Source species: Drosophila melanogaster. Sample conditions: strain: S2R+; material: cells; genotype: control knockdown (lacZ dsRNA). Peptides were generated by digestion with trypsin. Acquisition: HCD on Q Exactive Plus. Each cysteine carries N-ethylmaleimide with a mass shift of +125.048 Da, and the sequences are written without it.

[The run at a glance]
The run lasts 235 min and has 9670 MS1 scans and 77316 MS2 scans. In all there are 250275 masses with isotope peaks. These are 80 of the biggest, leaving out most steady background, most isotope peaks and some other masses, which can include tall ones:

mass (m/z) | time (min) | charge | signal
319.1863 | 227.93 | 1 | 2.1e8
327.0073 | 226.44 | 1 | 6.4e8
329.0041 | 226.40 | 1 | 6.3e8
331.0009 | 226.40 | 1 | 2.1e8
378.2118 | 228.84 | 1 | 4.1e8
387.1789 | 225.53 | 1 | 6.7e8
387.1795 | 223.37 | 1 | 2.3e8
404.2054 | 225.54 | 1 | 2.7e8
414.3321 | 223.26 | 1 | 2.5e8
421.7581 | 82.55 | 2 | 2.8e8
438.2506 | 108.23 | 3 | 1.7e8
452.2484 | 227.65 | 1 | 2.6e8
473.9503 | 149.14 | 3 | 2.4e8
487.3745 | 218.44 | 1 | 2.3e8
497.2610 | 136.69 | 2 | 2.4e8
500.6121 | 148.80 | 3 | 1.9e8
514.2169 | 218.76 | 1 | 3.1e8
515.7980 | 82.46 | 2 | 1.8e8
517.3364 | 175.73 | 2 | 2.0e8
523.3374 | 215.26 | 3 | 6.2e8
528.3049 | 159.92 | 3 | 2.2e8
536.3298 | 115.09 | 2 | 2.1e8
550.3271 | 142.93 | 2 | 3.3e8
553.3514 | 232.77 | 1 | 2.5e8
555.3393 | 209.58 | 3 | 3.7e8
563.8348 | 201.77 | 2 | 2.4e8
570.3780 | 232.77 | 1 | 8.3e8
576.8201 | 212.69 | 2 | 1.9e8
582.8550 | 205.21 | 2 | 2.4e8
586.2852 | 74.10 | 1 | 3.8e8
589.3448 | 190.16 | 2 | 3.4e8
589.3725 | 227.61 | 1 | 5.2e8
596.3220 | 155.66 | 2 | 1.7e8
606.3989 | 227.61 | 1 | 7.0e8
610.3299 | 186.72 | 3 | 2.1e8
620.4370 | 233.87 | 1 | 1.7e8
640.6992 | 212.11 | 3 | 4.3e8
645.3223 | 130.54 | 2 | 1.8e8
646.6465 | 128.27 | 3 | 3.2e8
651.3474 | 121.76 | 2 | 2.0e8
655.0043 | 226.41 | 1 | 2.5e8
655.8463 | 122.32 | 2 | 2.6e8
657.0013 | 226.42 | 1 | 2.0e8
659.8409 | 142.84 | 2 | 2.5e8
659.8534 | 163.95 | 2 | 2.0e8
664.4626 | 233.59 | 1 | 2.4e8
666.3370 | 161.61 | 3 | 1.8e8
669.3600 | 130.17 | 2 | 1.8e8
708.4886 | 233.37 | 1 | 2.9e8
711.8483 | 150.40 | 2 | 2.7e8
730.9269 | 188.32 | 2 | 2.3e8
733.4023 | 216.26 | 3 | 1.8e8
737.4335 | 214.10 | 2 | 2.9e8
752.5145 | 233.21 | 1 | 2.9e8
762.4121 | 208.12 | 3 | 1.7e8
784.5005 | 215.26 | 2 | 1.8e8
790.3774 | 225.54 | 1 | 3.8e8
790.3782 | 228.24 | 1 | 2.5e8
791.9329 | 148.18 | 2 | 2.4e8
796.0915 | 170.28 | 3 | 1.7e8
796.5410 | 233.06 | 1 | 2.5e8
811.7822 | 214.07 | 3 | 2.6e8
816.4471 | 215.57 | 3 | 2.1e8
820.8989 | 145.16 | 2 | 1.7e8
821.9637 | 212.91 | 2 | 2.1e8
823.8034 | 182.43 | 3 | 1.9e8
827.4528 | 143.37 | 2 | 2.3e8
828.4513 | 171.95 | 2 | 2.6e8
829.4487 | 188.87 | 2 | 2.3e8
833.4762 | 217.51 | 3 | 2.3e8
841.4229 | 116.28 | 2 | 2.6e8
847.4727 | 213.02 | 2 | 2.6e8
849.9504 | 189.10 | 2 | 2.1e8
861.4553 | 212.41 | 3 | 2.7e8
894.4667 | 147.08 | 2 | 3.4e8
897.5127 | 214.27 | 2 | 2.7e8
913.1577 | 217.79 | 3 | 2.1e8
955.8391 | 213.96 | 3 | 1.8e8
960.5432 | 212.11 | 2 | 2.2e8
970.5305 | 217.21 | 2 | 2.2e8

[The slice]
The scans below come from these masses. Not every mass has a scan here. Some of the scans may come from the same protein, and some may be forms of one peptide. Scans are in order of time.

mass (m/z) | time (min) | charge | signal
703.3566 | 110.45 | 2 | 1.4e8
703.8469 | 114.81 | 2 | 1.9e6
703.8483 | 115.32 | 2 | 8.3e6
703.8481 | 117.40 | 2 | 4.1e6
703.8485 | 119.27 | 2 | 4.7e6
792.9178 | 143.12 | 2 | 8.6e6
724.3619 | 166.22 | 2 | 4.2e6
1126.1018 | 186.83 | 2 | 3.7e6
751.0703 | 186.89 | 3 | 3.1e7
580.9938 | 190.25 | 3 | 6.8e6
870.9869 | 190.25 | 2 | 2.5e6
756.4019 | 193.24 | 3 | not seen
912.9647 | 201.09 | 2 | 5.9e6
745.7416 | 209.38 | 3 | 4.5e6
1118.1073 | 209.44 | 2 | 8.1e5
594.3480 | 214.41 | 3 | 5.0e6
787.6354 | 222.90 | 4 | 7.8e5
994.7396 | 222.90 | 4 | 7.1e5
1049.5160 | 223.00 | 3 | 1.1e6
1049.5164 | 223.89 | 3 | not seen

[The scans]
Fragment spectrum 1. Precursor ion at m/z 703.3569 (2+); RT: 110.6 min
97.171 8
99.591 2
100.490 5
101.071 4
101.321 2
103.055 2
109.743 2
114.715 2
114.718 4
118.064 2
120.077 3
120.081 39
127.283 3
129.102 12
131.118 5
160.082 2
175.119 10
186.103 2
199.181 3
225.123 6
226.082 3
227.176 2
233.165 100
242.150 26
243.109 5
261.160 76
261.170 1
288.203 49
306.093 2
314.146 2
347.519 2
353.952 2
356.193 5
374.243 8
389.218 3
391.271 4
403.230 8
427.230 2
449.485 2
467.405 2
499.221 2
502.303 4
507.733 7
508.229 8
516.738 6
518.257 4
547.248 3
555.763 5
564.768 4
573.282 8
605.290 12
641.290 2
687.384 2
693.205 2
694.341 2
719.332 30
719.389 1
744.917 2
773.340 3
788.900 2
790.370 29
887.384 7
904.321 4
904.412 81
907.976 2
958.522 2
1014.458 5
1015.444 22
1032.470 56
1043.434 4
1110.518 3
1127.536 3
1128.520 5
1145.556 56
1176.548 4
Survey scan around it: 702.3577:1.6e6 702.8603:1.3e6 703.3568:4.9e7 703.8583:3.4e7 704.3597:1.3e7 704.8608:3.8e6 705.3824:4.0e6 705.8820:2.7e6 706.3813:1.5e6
Explained peaks: 175.12 -> y1, 288.20 -> y2, 403.23 -> y3, 518.26 -> y4, 605.29 -> y5, 719.33 -> y6, 790.37 -> y7, 904.41 -> y8, 1032.47 -> y9, 516.74 -> y9^2, 1145.56 -> y10, 573.28 -> y10^2, 261.16 -> b2, 374.24 -> b3, 502.30 -> b4, 687.38 -> b6, 773.34 -> y7-NH3, 887.38 -> y8-NH3, 1014.46 -> y9-H2O, 1015.44 -> y9-NH3, 507.73 -> y9-H2O^2, 508.23 -> y9-NH3^2, 1127.54 -> y10-H2O, 1128.52 -> y10-NH3, 564.77 -> y10-NH3^2, 233.17 -> a2, 199.18 -> internal II-CO, 227.18 -> internal II, 242.15 -> internal IQ, 243.11 -> internal QN, 314.15 -> internal QNA, 356.19 -> internal IQN, 427.23 -> internal IQNA, 101.07 -> imm(Q), 120.08 -> imm(F)
Putative IDs:
  FIIQNANSDDLR (confidence 99%)
From: FI07923p (Karybeta3, Q9VN44)

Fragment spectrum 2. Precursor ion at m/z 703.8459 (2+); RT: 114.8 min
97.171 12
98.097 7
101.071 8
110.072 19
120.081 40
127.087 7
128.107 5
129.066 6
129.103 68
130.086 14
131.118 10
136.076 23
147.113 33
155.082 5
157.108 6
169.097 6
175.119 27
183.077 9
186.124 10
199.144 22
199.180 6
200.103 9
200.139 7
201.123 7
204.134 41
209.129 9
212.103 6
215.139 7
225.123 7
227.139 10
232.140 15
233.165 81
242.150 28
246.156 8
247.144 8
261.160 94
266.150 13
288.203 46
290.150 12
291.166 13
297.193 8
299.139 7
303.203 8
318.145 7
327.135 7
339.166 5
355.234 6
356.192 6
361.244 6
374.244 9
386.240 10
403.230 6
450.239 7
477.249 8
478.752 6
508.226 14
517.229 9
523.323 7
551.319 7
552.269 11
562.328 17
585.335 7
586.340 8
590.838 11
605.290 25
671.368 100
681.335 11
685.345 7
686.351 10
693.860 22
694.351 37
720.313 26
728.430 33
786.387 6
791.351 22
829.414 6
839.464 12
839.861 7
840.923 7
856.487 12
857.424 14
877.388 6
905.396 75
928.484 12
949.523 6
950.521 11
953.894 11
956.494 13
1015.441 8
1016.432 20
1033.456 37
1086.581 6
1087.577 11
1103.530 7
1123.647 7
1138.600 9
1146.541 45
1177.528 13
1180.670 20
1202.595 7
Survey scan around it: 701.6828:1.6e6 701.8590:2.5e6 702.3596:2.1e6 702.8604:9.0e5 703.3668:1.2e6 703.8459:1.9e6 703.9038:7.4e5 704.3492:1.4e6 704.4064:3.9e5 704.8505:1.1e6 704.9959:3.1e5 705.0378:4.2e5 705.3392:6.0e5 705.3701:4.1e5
Compared with scan 1, the neutral mass is about 0.98 Da heavier. Recurring here: that scan's b2, b3, y1, y2, y3 and y5. Shifted by that mass, divided by the ion's charge: that scan's y6 to 720.31, y7 to 791.35, y8 to 905.40, y9 to 1033.46, y9^2 to 517.23.
Explained peaks: 175.12 -> y1, 288.20 -> y2, 403.23 -> y3, 605.29 -> y5, 720.31 -> y6, 791.35 -> y7, 905.40 -> y8, 1033.46 -> y9, 517.23 -> y9^2, 1146.54 -> y10, 261.16 -> b2, 374.24 -> b3, 157.11 -> y1-H2O, 1015.44 -> y9-H2O, 1016.43 -> y9-NH3, 508.23 -> y9-H2O^2, 233.17 -> a2, 355.23 -> internal IIQ, 356.19 -> internal IQN, 101.07 -> imm(Q), 120.08 -> imm(F)
Putative IDs:
  FIIQNAN(+0.98)SDDLR (confidence 99%)
From: FI07923p (Karybeta3, Q9VN44)

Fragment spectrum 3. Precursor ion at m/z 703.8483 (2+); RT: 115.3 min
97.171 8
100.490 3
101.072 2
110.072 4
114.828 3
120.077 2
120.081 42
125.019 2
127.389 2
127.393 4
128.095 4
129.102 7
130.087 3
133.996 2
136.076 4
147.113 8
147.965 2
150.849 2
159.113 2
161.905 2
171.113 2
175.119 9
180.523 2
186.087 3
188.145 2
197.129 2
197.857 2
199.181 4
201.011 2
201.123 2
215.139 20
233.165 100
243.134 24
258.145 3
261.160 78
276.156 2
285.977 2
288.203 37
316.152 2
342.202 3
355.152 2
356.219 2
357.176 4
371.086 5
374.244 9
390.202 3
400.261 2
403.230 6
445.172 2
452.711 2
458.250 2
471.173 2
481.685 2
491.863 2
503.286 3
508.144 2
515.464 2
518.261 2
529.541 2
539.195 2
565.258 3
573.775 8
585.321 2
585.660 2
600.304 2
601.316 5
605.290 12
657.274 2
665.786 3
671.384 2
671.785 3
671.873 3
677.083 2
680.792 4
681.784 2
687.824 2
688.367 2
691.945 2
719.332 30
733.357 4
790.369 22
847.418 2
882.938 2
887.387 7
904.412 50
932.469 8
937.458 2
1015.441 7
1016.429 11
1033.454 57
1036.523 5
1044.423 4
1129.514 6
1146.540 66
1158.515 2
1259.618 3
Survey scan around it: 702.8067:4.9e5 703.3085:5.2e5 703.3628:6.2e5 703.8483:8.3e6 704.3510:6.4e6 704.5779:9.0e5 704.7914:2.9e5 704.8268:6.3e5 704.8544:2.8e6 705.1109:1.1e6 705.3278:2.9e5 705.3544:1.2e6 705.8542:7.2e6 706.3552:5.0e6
The same precursor as scan 2. A modification may sit on another residue here, which would move the fragments between the two sites. Recurring here: that scan's b2, b3, y1, y2, y3, y5, y9 and y10.
Explained peaks: 175.12 -> y1, 288.20 -> y2, 403.23 -> y3, 518.26 -> y4, 605.29 -> y5, 719.33 -> y6, 790.37 -> y7, 904.41 -> y8, 452.71 -> y8^2, 1033.45 -> y9, 1146.54 -> y10, 573.78 -> y10^2, 1259.62 -> y11, 261.16 -> b2, 374.24 -> b3, 503.29 -> b4, 688.37 -> b6, 887.39 -> y8-NH3, 1015.44 -> y9-H2O, 1016.43 -> y9-NH3, 1129.51 -> y10-NH3, 565.26 -> y10-NH3^2, 600.30 -> b5-NH3, 233.17 -> a2, 186.09 -> internal NA, 215.14 -> internal IQ(+0.98)-CO, 243.13 -> internal IQ(+0.98), 356.22 -> internal IIQ(+0.98), 357.18 -> internal IQ(+0.98)N, 120.08 -> imm(F)
Putative IDs:
  FIIQ(+0.98)NANSDDLR (confidence 99%)
From: FI07923p (Karybeta3, Q9VN44)

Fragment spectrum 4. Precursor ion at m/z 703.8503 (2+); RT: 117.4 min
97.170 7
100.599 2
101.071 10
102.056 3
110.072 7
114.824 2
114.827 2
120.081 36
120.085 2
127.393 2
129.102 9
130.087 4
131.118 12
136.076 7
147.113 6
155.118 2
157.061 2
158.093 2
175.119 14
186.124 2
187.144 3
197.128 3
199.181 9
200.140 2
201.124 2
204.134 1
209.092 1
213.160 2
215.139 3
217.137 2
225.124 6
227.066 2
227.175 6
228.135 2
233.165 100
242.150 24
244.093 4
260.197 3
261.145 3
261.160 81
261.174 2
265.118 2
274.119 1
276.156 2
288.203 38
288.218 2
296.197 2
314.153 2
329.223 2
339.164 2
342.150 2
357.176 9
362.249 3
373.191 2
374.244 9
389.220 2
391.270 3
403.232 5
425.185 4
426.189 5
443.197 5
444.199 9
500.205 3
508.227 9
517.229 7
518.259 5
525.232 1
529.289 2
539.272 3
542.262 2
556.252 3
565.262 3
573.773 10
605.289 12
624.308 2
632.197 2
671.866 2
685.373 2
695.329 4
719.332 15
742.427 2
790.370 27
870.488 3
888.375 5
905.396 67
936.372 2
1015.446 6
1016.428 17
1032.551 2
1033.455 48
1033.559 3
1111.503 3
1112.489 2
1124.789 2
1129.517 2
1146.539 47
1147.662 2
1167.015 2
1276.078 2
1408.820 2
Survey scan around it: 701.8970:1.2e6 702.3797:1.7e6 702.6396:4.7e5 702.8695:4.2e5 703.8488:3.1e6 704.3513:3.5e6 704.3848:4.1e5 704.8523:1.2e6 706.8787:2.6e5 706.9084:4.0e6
The same precursor as scan 3, but 2 min later. A modification may sit on another residue here, which would move the fragments between the two sites. Recurring here: scan 3's y3, y4, y5, y6, y7, y9, y10 and y10^2.
Explained peaks: 175.12 -> y1, 288.20 -> y2, 403.23 -> y3, 518.26 -> y4, 605.29 -> y5, 719.33 -> y6, 790.37 -> y7, 905.40 -> y8, 1033.46 -> y9, 517.23 -> y9^2, 1146.54 -> y10, 573.77 -> y10^2, 261.16 -> b2, 374.24 -> b3, 158.09 -> y1-NH3, 888.38 -> y8-NH3, 444.20 -> y8-H2O^2, 1015.45 -> y9-H2O, 1016.43 -> y9-NH3, 508.23 -> y9-H2O^2, 1129.52 -> y10-NH3, 565.26 -> y10-NH3^2, 233.17 -> a2, 199.18 -> internal II-CO, 227.18 -> internal II, 242.15 -> internal IQ, 244.09 -> internal QN(+0.98), 357.18 -> internal IQN(+0.98), 101.07 -> imm(Q), 120.08 -> imm(F)
Putative IDs:
  FIIQN(+0.98)ANSDDLR (confidence 99%)
From: FI07923p (Karybeta3, Q9VN44)

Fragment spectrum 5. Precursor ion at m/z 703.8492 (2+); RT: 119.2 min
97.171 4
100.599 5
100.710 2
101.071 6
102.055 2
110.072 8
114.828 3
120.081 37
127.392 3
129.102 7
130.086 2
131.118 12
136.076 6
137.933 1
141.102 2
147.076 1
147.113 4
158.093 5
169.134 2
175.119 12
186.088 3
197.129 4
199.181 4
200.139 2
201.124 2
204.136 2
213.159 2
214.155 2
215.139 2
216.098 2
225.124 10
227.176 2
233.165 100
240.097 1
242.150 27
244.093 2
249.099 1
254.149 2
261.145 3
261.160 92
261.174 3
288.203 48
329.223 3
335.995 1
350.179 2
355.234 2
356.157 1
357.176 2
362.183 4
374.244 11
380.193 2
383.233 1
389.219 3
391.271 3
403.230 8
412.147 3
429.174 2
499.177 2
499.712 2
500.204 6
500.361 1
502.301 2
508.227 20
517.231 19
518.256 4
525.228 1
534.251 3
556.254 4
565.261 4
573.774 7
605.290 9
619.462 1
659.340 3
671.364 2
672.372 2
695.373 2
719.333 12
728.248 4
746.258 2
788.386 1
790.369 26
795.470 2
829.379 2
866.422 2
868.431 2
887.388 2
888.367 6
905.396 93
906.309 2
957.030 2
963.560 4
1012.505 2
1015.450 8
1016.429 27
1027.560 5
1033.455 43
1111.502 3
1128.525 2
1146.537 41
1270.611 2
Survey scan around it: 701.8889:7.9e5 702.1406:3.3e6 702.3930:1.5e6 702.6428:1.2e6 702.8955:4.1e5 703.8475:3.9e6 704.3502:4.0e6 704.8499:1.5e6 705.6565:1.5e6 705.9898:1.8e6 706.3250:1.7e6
The same precursor as scan 3, but 4 min later. A modification may sit on another residue here, which would move the fragments between the two sites. Shared peaks include that scan's y3, y4, y5, y6, y7, y9, y10 and y10^2.
Explained peaks: 175.12 -> y1, 288.20 -> y2, 403.23 -> y3, 518.26 -> y4, 605.29 -> y5, 719.33 -> y6, 790.37 -> y7, 905.40 -> y8, 1033.46 -> y9, 517.23 -> y9^2, 1146.54 -> y10, 573.77 -> y10^2, 261.16 -> b2, 374.24 -> b3, 502.30 -> b4, 158.09 -> y1-NH3, 887.39 -> y8-H2O, 888.37 -> y8-NH3, 1015.45 -> y9-H2O, 1016.43 -> y9-NH3, 508.23 -> y9-H2O^2, 1128.53 -> y10-H2O, 565.26 -> y10-NH3^2, 233.17 -> a2, 186.09 -> internal AN, 199.18 -> internal II-CO, 214.16 -> internal IQ-CO, 216.10 -> internal QN(+0.98)-CO, 227.18 -> internal II, 242.15 -> internal IQ, 244.09 -> internal QN(+0.98), 355.23 -> internal IIQ, 357.18 -> internal IQN(+0.98), 429.17 -> internal QN(+0.98)AN, 101.07 -> imm(Q), 120.08 -> imm(F)
Putative IDs:
  FIIQN(+0.98)ANSDDLR (confidence 99%)
From: FI07923p (Karybeta3, Q9VN44)

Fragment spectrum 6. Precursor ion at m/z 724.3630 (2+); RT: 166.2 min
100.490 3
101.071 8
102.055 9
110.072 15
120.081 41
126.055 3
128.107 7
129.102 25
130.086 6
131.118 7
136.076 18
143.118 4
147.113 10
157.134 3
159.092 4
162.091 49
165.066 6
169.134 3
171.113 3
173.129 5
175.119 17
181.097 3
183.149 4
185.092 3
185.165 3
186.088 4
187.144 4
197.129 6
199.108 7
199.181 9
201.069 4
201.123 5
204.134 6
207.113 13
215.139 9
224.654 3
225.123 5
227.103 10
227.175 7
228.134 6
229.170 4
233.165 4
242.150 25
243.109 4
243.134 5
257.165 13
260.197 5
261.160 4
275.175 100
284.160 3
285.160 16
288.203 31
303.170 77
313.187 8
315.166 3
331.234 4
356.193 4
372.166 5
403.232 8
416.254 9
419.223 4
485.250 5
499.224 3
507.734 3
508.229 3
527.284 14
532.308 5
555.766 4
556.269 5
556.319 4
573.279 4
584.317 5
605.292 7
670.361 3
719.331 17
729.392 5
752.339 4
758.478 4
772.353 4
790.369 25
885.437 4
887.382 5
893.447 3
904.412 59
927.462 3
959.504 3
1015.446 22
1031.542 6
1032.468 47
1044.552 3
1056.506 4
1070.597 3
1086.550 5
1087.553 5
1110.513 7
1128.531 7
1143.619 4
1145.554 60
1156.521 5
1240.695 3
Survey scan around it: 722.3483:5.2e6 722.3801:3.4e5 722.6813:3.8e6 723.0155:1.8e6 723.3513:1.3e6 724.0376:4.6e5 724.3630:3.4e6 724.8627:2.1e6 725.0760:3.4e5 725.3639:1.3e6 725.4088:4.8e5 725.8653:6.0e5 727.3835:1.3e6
Relative to scan 1, this peptide measures about 42.01 Da heavier. The peaks in common include scan 1's y3, y5, y6, y7, y8, y9, y10 and y10^2. Shifted by that mass: scan 1's b2 to 303.17, b3 to 416.25, b6 to 729.39.
Explained peaks: 175.12 -> y1, 288.20 -> y2, 403.23 -> y3, 605.29 -> y5, 719.33 -> y6, 790.37 -> y7, 904.41 -> y8, 1032.47 -> y9, 1145.55 -> y10, 573.28 -> y10^2, 303.17 -> b2, 416.25 -> b3, 729.39 -> b6, 772.35 -> y7-H2O, 887.38 -> y8-NH3, 1015.45 -> y9-NH3, 507.73 -> y9-H2O^2, 508.23 -> y9-NH3^2, 1128.53 -> y10-NH3, 285.16 -> b2-H2O, 527.28 -> b4-NH3, 162.09 -> a1, 275.18 -> a2, 186.09 -> internal NA, 199.18 -> internal II-CO, 227.18 -> internal II, 242.15 -> internal IQ, 243.11 -> internal QN, 356.19 -> internal IQN, 101.07 -> imm(Q), 120.08 -> imm(F)
Putative IDs:
  (+42.01)-FIIQNANSDDLR (confidence 50%)
  another sequence or form (confidence 50%)
From: FI07923p (Karybeta3, Q9VN44), if the peptide is right

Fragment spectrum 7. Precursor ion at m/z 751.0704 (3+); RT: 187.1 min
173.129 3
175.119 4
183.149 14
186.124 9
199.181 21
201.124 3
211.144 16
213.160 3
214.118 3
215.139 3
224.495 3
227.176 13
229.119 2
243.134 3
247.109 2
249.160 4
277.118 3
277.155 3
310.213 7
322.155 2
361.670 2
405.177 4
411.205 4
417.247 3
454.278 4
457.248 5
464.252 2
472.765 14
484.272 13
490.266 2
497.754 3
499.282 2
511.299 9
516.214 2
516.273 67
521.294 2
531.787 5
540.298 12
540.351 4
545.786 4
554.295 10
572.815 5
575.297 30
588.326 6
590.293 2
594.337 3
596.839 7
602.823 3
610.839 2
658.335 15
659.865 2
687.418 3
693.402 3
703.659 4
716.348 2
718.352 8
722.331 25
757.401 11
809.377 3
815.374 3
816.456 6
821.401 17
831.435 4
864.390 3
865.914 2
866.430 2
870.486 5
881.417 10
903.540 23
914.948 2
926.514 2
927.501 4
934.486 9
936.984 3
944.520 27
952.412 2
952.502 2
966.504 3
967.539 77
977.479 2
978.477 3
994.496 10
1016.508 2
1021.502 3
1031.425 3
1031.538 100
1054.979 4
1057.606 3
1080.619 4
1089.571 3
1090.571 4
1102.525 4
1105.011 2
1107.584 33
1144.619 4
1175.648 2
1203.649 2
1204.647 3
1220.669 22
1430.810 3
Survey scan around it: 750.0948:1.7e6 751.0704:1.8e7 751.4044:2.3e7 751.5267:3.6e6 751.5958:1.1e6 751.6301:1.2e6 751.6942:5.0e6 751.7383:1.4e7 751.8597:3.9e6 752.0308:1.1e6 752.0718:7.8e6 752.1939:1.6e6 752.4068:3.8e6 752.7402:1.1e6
Explained peaks: 175.12 -> y1, 322.16 -> y2, 575.30 -> y5, 722.33 -> y6, 361.67 -> y6^2, 821.40 -> y7, 411.21 -> y7^2, 934.49 -> y8, 1031.54 -> y9, 516.27 -> y9^2, 1144.62 -> y10, 572.82 -> y10^2, 227.18 -> b2, 540.35 -> b5, 687.42 -> b6, 816.46 -> b7, 944.52 -> b8, 472.77 -> b8^2, 1107.58 -> b9, 554.30 -> b9^2, 1220.67 -> b10, 610.84 -> b10^2, 1430.81 -> b12, 454.28 -> y4-CH4SO, 511.30 -> y5-CH4SO, 658.34 -> y6-CH4SO, 757.40 -> y7-CH4SO, 870.49 -> y8-CH4SO, 967.54 -> y9-CH4SO, 484.27 -> y9-CH4SO^2, 1080.62 -> y10-CH4SO, 926.51 -> b8-H2O, 927.50 -> b8-NH3, 464.25 -> b8-NH3^2, 1089.57 -> b9-H2O, 545.79 -> b9-NH3^2, 1203.65 -> b10-NH3, 199.18 -> a2, 183.15 -> internal LP-CO, 186.12 -> internal GK, 211.14 -> internal LP, 213.16 -> internal LV, 247.11 -> internal VM(+15.99), 249.16 -> internal YL-CO, 277.12 -> internal FE, 277.16 -> internal YL, 310.21 -> internal PLV, 405.18 -> internal QFE, 457.25 -> internal PLVM(+15.99), 1204.65 -> b10-NH3 isotope
Putative IDs:
  ILGKQFEQYLPLVM(+15.99)GPVM(+15.99)R (confidence 99%)
From: FI07923p (Karybeta3, Q9VN44)

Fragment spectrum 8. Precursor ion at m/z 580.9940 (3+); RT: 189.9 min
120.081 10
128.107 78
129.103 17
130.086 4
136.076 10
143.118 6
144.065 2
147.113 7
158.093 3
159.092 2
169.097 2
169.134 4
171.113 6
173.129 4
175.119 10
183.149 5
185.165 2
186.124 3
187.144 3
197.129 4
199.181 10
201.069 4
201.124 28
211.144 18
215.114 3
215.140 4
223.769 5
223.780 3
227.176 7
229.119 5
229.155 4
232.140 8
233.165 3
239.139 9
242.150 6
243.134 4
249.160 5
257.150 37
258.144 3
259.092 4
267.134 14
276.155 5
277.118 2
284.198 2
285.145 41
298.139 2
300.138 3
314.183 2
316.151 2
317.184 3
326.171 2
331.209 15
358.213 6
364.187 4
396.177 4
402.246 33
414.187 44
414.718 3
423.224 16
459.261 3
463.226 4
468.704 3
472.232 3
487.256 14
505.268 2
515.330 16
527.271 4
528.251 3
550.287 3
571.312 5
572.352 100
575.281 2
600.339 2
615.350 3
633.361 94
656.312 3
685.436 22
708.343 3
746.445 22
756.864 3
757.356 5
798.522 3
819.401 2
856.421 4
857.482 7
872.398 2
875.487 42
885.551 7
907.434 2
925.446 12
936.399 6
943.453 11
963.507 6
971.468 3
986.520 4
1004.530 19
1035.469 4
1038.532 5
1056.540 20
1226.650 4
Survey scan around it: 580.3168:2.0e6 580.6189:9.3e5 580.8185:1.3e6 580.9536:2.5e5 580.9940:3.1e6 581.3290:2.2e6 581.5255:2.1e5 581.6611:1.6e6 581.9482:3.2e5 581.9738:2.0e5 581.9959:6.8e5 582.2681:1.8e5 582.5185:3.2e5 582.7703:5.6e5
Explained peaks: 175.12 -> y1, 232.14 -> y2, 331.21 -> y3, 402.25 -> y4, 515.33 -> y5, 572.35 -> y6, 685.44 -> y7, 798.52 -> y8, 885.55 -> y9, 186.12 -> b2, 757.36 -> b6, 856.42 -> b7, 943.45 -> b8, 472.23 -> b8^2, 1056.54 -> b9, 1226.65 -> b11, 158.09 -> y1-NH3, 215.11 -> y2-NH3, 314.18 -> y3-NH3, 169.10 -> b2-NH3, 925.45 -> b8-H2O, 463.23 -> b8-H2O^2, 1038.53 -> b9-H2O, 242.15 -> internal GLA, 284.20 -> internal LIG, 528.25 -> internal CVSL
Putative IDs:
  GKTIECVSLIGLAVGR (confidence 99%)
From: FI07923p (Karybeta3, Q9VN44)

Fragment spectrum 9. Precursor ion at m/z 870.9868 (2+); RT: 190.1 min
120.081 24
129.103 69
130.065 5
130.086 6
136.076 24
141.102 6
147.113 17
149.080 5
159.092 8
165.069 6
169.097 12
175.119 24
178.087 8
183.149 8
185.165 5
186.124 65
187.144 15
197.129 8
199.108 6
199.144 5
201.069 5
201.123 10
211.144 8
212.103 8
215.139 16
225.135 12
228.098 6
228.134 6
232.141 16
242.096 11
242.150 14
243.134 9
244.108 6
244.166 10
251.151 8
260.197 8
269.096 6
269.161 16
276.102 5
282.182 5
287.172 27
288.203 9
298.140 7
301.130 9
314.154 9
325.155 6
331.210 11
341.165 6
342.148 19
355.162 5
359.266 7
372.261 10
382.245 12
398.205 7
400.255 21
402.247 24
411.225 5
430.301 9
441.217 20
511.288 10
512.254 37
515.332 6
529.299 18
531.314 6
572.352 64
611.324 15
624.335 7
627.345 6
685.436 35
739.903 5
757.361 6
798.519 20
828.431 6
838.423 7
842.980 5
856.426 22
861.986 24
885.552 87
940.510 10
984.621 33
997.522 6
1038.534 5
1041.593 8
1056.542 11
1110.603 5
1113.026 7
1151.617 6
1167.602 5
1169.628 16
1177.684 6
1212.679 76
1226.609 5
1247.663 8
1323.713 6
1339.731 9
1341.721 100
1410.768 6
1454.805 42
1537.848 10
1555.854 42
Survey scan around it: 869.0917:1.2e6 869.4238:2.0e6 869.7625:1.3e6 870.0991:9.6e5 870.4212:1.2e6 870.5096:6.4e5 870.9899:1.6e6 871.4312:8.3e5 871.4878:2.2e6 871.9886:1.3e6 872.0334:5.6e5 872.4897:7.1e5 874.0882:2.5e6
Same neutral mass as scan 8, in a different charge state and at about the same time. Recurring here: scan 8's y2, y3, y4, y5, y6, y7, y8 and y9.
Explained peaks: 175.12 -> y1, 232.14 -> y2, 331.21 -> y3, 402.25 -> y4, 515.33 -> y5, 572.35 -> y6, 685.44 -> y7, 798.52 -> y8, 885.55 -> y9, 984.62 -> y10, 1212.68 -> y11, 1341.72 -> y12, 1454.81 -> y13, 1555.85 -> y14, 186.12 -> b2, 287.17 -> b3, 400.26 -> b4, 529.30 -> b5, 757.36 -> b6, 856.43 -> b7, 1056.54 -> b9, 1169.63 -> b10, 1339.73 -> b12, 1410.77 -> b13, 1323.71 -> y12-H2O, 1537.85 -> y14-H2O, 169.10 -> b2-NH3, 269.16 -> b3-H2O, 382.25 -> b4-H2O, 511.29 -> b5-H2O, 1038.53 -> b9-H2O, 1151.62 -> b10-H2O, 372.26 -> a4, 828.43 -> a7, 861.99 -> precursor-H2O^2, 187.14 -> internal TI-CO, 197.13 -> internal TI-H2O, 201.12 -> internal SL, 215.14 -> internal TI, 228.13 -> internal AVG, 242.15 -> internal GLA, 243.13 -> internal IE
Putative IDs:
  GKTIECVSLIGLAVGR (confidence 99%)
From: FI07923p (Karybeta3, Q9VN44)

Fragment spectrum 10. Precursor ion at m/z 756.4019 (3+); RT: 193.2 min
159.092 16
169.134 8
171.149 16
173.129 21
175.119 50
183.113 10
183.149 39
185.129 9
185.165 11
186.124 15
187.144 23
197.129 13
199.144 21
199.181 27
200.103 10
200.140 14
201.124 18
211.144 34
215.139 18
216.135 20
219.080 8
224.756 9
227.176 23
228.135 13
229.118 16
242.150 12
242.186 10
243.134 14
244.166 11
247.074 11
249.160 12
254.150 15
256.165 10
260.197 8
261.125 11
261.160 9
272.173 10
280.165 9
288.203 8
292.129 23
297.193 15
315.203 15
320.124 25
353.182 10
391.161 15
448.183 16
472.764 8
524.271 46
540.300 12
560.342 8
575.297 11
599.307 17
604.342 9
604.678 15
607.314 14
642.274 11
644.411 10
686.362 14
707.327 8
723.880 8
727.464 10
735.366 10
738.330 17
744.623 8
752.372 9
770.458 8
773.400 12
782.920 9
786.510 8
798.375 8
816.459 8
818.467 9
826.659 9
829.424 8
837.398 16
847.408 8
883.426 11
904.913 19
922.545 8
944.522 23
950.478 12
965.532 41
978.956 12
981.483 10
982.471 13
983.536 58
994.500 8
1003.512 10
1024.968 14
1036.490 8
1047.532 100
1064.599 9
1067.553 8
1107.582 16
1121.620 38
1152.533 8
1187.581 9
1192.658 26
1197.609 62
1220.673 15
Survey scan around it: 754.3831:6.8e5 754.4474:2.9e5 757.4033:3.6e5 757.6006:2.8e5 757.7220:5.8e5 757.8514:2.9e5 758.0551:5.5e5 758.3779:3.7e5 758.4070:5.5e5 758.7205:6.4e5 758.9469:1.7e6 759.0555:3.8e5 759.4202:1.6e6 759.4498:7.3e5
Compared with scan 7, this peptide measures about 15.99 Da heavier. The peaks in common include that scan's b2, b7, b8, b8^2, b9, b10 and y1. Shifted by that mass, divided by the ion's charge: that scan's y6 to 738.33, y7 to 837.40, y8 to 950.48, y9 to 1047.53, y9^2 to 524.27.
Explained peaks: 175.12 -> y1, 738.33 -> y6, 837.40 -> y7, 950.48 -> y8, 1047.53 -> y9, 524.27 -> y9^2, 227.18 -> b2, 816.46 -> b7, 944.52 -> b8, 472.76 -> b8^2, 1107.58 -> b9, 1220.67 -> b10, 965.53 -> b17^2, 773.40 -> y7-CH4SO, 983.54 -> y9-CH4SO, 199.18 -> a2, 254.15 -> internal GPV
Putative IDs:
  ILGKQFEQYLPLVM(+15.99)GPVM(+31.99)R (confidence 85%)
  another sequence or form (confidence 15%)
From: FI07923p (Karybeta3, Q9VN44)

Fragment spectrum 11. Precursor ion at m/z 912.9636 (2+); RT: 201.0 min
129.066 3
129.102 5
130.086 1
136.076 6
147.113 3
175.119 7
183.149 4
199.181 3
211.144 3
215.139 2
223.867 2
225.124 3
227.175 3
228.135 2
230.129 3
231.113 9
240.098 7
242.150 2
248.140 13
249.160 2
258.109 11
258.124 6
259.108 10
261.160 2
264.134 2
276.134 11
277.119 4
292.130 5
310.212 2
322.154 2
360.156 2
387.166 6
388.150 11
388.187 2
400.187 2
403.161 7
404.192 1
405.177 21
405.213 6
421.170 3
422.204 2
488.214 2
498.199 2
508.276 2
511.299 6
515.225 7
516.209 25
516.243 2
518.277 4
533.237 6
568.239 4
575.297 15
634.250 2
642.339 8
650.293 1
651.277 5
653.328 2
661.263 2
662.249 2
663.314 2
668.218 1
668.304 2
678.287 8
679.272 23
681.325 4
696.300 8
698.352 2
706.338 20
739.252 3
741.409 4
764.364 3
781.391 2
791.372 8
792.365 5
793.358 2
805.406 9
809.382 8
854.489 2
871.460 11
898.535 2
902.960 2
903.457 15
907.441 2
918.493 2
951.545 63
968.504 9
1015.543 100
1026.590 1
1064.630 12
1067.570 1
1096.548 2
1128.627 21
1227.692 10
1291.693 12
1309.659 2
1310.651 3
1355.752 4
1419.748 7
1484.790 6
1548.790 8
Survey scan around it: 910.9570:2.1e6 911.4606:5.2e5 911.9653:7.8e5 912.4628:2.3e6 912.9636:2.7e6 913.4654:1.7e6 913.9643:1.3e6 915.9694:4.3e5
Explained peaks: 175.12 -> y1, 322.15 -> y2, 518.28 -> y4, 575.30 -> y5, 706.34 -> y6, 805.41 -> y7, 918.49 -> y8, 1015.54 -> y9, 508.28 -> y9^2, 1128.63 -> y10, 1291.69 -> y11, 1419.75 -> y12, 1548.79 -> y13, 276.13 -> b2, 405.18 -> b3, 533.24 -> b4, 696.30 -> b5, 809.38 -> b6, 404.19 -> y3-NH3, 511.30 -> y5-CH4SO, 642.34 -> y6-CH4SO, 741.41 -> y7-CH4SO, 854.49 -> y8-CH4SO, 951.55 -> y9-CH4SO, 1064.63 -> y10-CH4SO, 1227.69 -> y11-CH4SO, 1355.75 -> y12-CH4SO, 1484.79 -> y13-CH4SO, 258.12 -> b2-H2O, 259.11 -> b2-NH3, 387.17 -> b3-H2O, 388.15 -> b3-NH3, 515.23 -> b4-H2O, 516.21 -> b4-NH3, 678.29 -> b5-H2O, 679.27 -> b5-NH3, 791.37 -> b6-H2O, 248.14 -> a2, 668.30 -> a5, 781.39 -> a6, 903.46 -> precursor-H2O^2, 183.15 -> internal LP-CO, 211.14 -> internal LP, 240.10 -> internal EQ-H2O, 258.11 -> internal EQ, 264.13 -> internal QY-CO, 277.12 -> internal FE, 292.13 -> internal QY, 310.21 -> internal PLV, 403.16 -> internal EQY-H2O, 405.21 -> internal QYL, 421.17 -> internal EQY, 568.24 -> internal FEQY, 136.08 -> imm(Y)
Putative IDs:
  QFEQYLPLVMGPVM(+15.99)R as its M+1 isotope (confidence 99%)
From: FI07923p (Karybeta3, Q9VN44)

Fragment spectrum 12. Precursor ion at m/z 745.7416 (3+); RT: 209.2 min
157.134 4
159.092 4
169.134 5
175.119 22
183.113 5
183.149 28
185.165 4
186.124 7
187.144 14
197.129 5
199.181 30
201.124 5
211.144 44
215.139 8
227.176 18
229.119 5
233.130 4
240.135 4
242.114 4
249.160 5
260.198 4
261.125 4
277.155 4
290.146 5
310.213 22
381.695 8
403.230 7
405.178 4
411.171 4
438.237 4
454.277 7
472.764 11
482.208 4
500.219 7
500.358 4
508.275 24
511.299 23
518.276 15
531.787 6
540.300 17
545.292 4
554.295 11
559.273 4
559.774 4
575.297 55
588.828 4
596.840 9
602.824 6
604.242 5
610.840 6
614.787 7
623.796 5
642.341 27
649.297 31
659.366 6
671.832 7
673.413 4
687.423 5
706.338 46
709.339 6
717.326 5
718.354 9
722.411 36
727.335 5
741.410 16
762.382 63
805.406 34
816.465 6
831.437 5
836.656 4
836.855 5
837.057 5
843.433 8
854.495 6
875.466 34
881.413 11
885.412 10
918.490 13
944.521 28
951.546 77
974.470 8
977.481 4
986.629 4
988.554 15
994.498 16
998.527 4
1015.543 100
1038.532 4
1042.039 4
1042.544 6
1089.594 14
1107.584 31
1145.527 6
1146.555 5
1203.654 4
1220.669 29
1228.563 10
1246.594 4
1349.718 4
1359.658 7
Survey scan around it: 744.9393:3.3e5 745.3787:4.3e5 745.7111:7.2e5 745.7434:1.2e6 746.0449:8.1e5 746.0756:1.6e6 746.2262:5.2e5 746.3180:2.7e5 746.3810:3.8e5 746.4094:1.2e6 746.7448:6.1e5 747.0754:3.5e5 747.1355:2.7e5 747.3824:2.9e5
Compared with scan 7, the neutral mass is about 15.99 Da lighter. Shared peaks include scan 7's b8, b8^2, b9, b9^2, b10, b10^2, y1 and y5. Shifted by that mass, divided by the ion's charge: that scan's y6 to 706.34, y7 to 805.41, y8 to 918.49, y9 to 1015.54, y9^2 to 508.28.
Explained peaks: 175.12 -> y1, 518.28 -> y4, 575.30 -> y5, 706.34 -> y6, 805.41 -> y7, 918.49 -> y8, 1015.54 -> y9, 508.28 -> y9^2, 227.18 -> b2, 687.42 -> b6, 816.47 -> b7, 944.52 -> b8, 472.76 -> b8^2, 1107.58 -> b9, 554.30 -> b9^2, 1220.67 -> b10, 610.84 -> b10^2, 659.37 -> b11^2, 454.28 -> y4-CH4SO, 511.30 -> y5-CH4SO, 642.34 -> y6-CH4SO, 741.41 -> y7-CH4SO, 854.50 -> y8-CH4SO, 951.55 -> y9-CH4SO, 545.29 -> b9-H2O^2, 199.18 -> a2, 310.21 -> internal PLV, 405.18 -> internal QFE
Putative IDs:
  ILGKQFEQYLPLVMGPVM(+15.99)R (confidence 99%)
From: FI07923p (Karybeta3, Q9VN44)

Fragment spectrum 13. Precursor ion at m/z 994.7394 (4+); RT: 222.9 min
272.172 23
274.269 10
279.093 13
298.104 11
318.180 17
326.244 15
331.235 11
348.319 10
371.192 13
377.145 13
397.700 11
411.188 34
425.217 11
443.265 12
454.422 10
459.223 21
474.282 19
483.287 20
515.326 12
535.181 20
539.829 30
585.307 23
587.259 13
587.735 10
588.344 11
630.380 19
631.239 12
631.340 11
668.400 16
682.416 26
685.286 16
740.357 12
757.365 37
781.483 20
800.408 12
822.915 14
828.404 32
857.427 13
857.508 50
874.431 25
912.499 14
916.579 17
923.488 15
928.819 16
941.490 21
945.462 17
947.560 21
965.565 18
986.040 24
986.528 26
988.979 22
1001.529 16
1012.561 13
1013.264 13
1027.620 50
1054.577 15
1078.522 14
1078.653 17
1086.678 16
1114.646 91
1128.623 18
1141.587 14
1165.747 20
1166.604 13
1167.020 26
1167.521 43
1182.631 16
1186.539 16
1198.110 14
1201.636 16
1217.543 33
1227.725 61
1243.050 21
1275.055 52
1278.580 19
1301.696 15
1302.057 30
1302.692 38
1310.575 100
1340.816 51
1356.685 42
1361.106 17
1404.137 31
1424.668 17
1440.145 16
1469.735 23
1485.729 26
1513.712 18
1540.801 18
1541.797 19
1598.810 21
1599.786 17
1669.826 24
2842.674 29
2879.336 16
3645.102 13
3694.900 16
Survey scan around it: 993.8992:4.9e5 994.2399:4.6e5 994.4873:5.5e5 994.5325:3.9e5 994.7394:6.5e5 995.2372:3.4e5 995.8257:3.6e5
Explained peaks: 585.31 -> y4, 1001.53 -> y7, 1513.71 -> y11, 757.37 -> y11^2, 1167.02 -> y17^2, 1217.54 -> y18^2, 1275.06 -> y19^2, 1310.58 -> y20^2, 326.24 -> b3, 682.42 -> b6, 781.48 -> b7, 828.40 -> y6-NH3, 1424.67 -> y10-H2O, 1243.05 -> y19-CH4SO^2, 1278.58 -> y20-CH4SO^2, 1302.06 -> y20-NH3^2, 965.57 -> b9-H2O, 1078.65 -> b10-H2O, 318.18 -> internal FVA, 371.19 -> internal LEQ, 1167.52 -> y17^2 isotope
Putative IDs:
  LVLEQVVTTIASVADTCESEFVAYYDRLM(+15.99)PCLK as its M+3 isotope (confidence 90%)
From: FI07923p (Karybeta3, Q9VN44)

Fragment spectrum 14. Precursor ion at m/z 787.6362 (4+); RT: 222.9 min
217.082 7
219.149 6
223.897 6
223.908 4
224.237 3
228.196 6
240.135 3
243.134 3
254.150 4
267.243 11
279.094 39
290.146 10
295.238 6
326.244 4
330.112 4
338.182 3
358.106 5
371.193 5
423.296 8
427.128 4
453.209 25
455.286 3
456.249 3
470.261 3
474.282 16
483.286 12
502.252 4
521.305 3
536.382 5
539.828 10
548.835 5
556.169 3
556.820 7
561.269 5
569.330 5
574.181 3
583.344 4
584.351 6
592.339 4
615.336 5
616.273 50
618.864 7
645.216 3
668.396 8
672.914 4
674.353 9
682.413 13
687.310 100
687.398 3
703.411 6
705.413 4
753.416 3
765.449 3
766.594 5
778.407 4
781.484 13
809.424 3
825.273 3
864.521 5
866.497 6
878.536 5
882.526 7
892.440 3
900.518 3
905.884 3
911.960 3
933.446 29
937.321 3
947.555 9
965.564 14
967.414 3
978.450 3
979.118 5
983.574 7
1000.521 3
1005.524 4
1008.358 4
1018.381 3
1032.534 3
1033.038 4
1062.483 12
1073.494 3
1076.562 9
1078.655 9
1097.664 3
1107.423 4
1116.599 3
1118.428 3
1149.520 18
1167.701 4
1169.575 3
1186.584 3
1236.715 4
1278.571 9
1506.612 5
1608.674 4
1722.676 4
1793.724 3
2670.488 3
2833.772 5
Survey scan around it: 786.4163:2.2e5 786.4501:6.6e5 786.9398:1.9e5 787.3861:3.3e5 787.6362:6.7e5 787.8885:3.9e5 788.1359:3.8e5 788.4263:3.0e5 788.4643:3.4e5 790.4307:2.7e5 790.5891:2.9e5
Explained peaks: 290.15 -> y2, 453.21 -> y3, 616.27 -> y4, 687.31 -> y5, 933.45 -> y7, 1062.48 -> y8, 1149.52 -> y9, 1278.57 -> y10, 1506.61 -> y11, 1722.68 -> y13, 1793.72 -> y14, 326.24 -> b3, 455.29 -> b4, 583.34 -> b5, 682.41 -> b6, 781.48 -> b7, 882.53 -> b8, 983.57 -> b9, 1167.70 -> b11, 864.52 -> b8-H2O, 965.56 -> b9-H2O, 1078.66 -> b10-H2O, 1236.72 -> b12-H2O, 217.08 -> internal DT, 243.13 -> internal LE, 330.11 -> internal TC, 358.11 -> internal CE, 371.19 -> internal LEQ, 470.26 -> internal VLEQ, 574.18 -> internal DTCE, 584.35 -> b5 isotope
Putative IDs:
  LVLEQVVTTIASVADTCESEFVAYYDR as its M+1 isotope (confidence 99%)
From: FI07923p (Karybeta3, Q9VN44)

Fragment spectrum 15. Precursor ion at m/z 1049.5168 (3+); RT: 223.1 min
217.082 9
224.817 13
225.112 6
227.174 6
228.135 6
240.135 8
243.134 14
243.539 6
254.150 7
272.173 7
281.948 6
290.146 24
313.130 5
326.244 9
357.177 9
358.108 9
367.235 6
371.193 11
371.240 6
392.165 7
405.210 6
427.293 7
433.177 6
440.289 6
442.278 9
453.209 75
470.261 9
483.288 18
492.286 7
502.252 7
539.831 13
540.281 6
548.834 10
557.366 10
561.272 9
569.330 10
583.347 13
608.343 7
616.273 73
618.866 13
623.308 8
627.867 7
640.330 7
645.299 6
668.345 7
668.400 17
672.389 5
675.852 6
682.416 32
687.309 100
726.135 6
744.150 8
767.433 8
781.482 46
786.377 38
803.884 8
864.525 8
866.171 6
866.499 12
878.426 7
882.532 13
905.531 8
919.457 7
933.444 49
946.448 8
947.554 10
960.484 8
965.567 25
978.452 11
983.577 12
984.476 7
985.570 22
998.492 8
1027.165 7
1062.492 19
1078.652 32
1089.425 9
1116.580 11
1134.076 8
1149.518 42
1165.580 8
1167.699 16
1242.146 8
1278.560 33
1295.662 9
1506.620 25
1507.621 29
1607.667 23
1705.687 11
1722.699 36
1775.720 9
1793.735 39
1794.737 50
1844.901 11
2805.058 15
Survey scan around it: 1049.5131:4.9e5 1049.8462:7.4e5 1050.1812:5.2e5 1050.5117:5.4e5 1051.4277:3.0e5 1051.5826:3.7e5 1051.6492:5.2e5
Explained peaks: 290.15 -> y2, 453.21 -> y3, 616.27 -> y4, 687.31 -> y5, 786.38 -> y6, 933.44 -> y7, 1062.49 -> y8, 1149.52 -> y9, 1278.56 -> y10, 1506.62 -> y11, 1607.67 -> y12, 1722.70 -> y13, 1793.74 -> y14, 326.24 -> b3, 583.35 -> b5, 682.42 -> b6, 781.48 -> b7, 882.53 -> b8, 983.58 -> b9, 1167.70 -> b11, 1775.72 -> y14-H2O, 864.53 -> b8-H2O, 965.57 -> b9-H2O, 1078.65 -> b10-H2O, 217.08 -> internal DT, 228.14 -> internal QV, 243.13 -> internal LE, 357.18 -> internal EQV, 358.11 -> internal CE, 371.19 -> internal LEQ, 470.26 -> internal VLEQ, 1507.62 -> y11 isotope, 1794.74 -> y14 isotope
Putative IDs:
  LVLEQVVTTIASVADTCESEFVAYYDR (confidence 99%)
From: FI07923p (Karybeta3, Q9VN44)

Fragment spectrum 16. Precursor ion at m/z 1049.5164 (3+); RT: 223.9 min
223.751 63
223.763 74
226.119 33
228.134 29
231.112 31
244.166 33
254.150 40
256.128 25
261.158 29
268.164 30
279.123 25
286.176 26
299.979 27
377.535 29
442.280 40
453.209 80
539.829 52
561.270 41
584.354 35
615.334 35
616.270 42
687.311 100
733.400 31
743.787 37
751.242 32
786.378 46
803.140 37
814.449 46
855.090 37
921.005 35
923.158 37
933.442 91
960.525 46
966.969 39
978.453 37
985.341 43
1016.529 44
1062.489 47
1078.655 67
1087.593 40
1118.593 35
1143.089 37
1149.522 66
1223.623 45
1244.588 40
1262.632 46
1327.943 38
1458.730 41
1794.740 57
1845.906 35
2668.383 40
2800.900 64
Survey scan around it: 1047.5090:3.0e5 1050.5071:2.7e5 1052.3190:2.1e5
Same precursor as scan 15. Shared peaks include scan 15's y3, y4, y5, y6, y7, y8 and y9.
Explained peaks: 453.21 -> y3, 616.27 -> y4, 687.31 -> y5, 786.38 -> y6, 933.44 -> y7, 1062.49 -> y8, 1149.52 -> y9, 1078.66 -> b10-H2O, 268.16 -> internal TIA-H2O, 286.18 -> internal TIA
Putative IDs:
  LVLEQVVTTIASVADTCESEFVAYYDR (confidence 90%)
From: FI07923p (Karybeta3, Q9VN44)

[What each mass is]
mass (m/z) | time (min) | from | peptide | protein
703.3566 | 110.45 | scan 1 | FIIQNANSDDLR | Karybeta3
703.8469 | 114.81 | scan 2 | FIIQNAN(+0.98)SDDLR | Karybeta3
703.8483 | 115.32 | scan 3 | FIIQ(+0.98)NANSDDLR | Karybeta3
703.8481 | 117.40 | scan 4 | FIIQN(+0.98)ANSDDLR | Karybeta3
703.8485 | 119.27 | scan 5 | FIIQN(+0.98)ANSDDLR | Karybeta3
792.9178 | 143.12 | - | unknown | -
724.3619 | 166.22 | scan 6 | (+42.01)-FIIQNANSDDLR (uncertain) | Karybeta3, if the peptide is right
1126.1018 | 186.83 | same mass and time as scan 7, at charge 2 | ILGKQFEQYLPLVM(+15.99)GPVM(+15.99)R | Karybeta3
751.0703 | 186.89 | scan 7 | ILGKQFEQYLPLVM(+15.99)GPVM(+15.99)R | Karybeta3
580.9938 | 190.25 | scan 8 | GKTIECVSLIGLAVGR | Karybeta3
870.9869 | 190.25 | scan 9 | GKTIECVSLIGLAVGR | Karybeta3
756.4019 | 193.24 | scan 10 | ILGKQFEQYLPLVM(+15.99)GPVM(+31.99)R | Karybeta3
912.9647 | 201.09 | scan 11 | QFEQYLPLVMGPVM(+15.99)R as its M+1 isotope | Karybeta3
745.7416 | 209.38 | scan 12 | ILGKQFEQYLPLVMGPVM(+15.99)R | Karybeta3
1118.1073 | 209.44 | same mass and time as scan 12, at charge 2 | ILGKQFEQYLPLVMGPVM(+15.99)R | Karybeta3
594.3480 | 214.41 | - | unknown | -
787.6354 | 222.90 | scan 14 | LVLEQVVTTIASVADTCESEFVAYYDR as its M+1 isotope | Karybeta3
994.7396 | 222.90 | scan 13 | LVLEQVVTTIASVADTCESEFVAYYDRLM(+15.99)PCLK as its M+3 isotope | Karybeta3
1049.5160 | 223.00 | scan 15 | LVLEQVVTTIASVADTCESEFVAYYDR | Karybeta3
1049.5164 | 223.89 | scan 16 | LVLEQVVTTIASVADTCESEFVAYYDR | Karybeta3

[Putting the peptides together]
- Scans 1, 2, 3, 4, 5, 7, 8, 9, 10, 11, 12, 13, 14, 15 and 16: 6 peptides of FI07923p (Karybeta3, Q9VN44). These scans cover residues 508-552, 556-571 and 615-633 of its 1105 residues. Scan 6 may belong here too.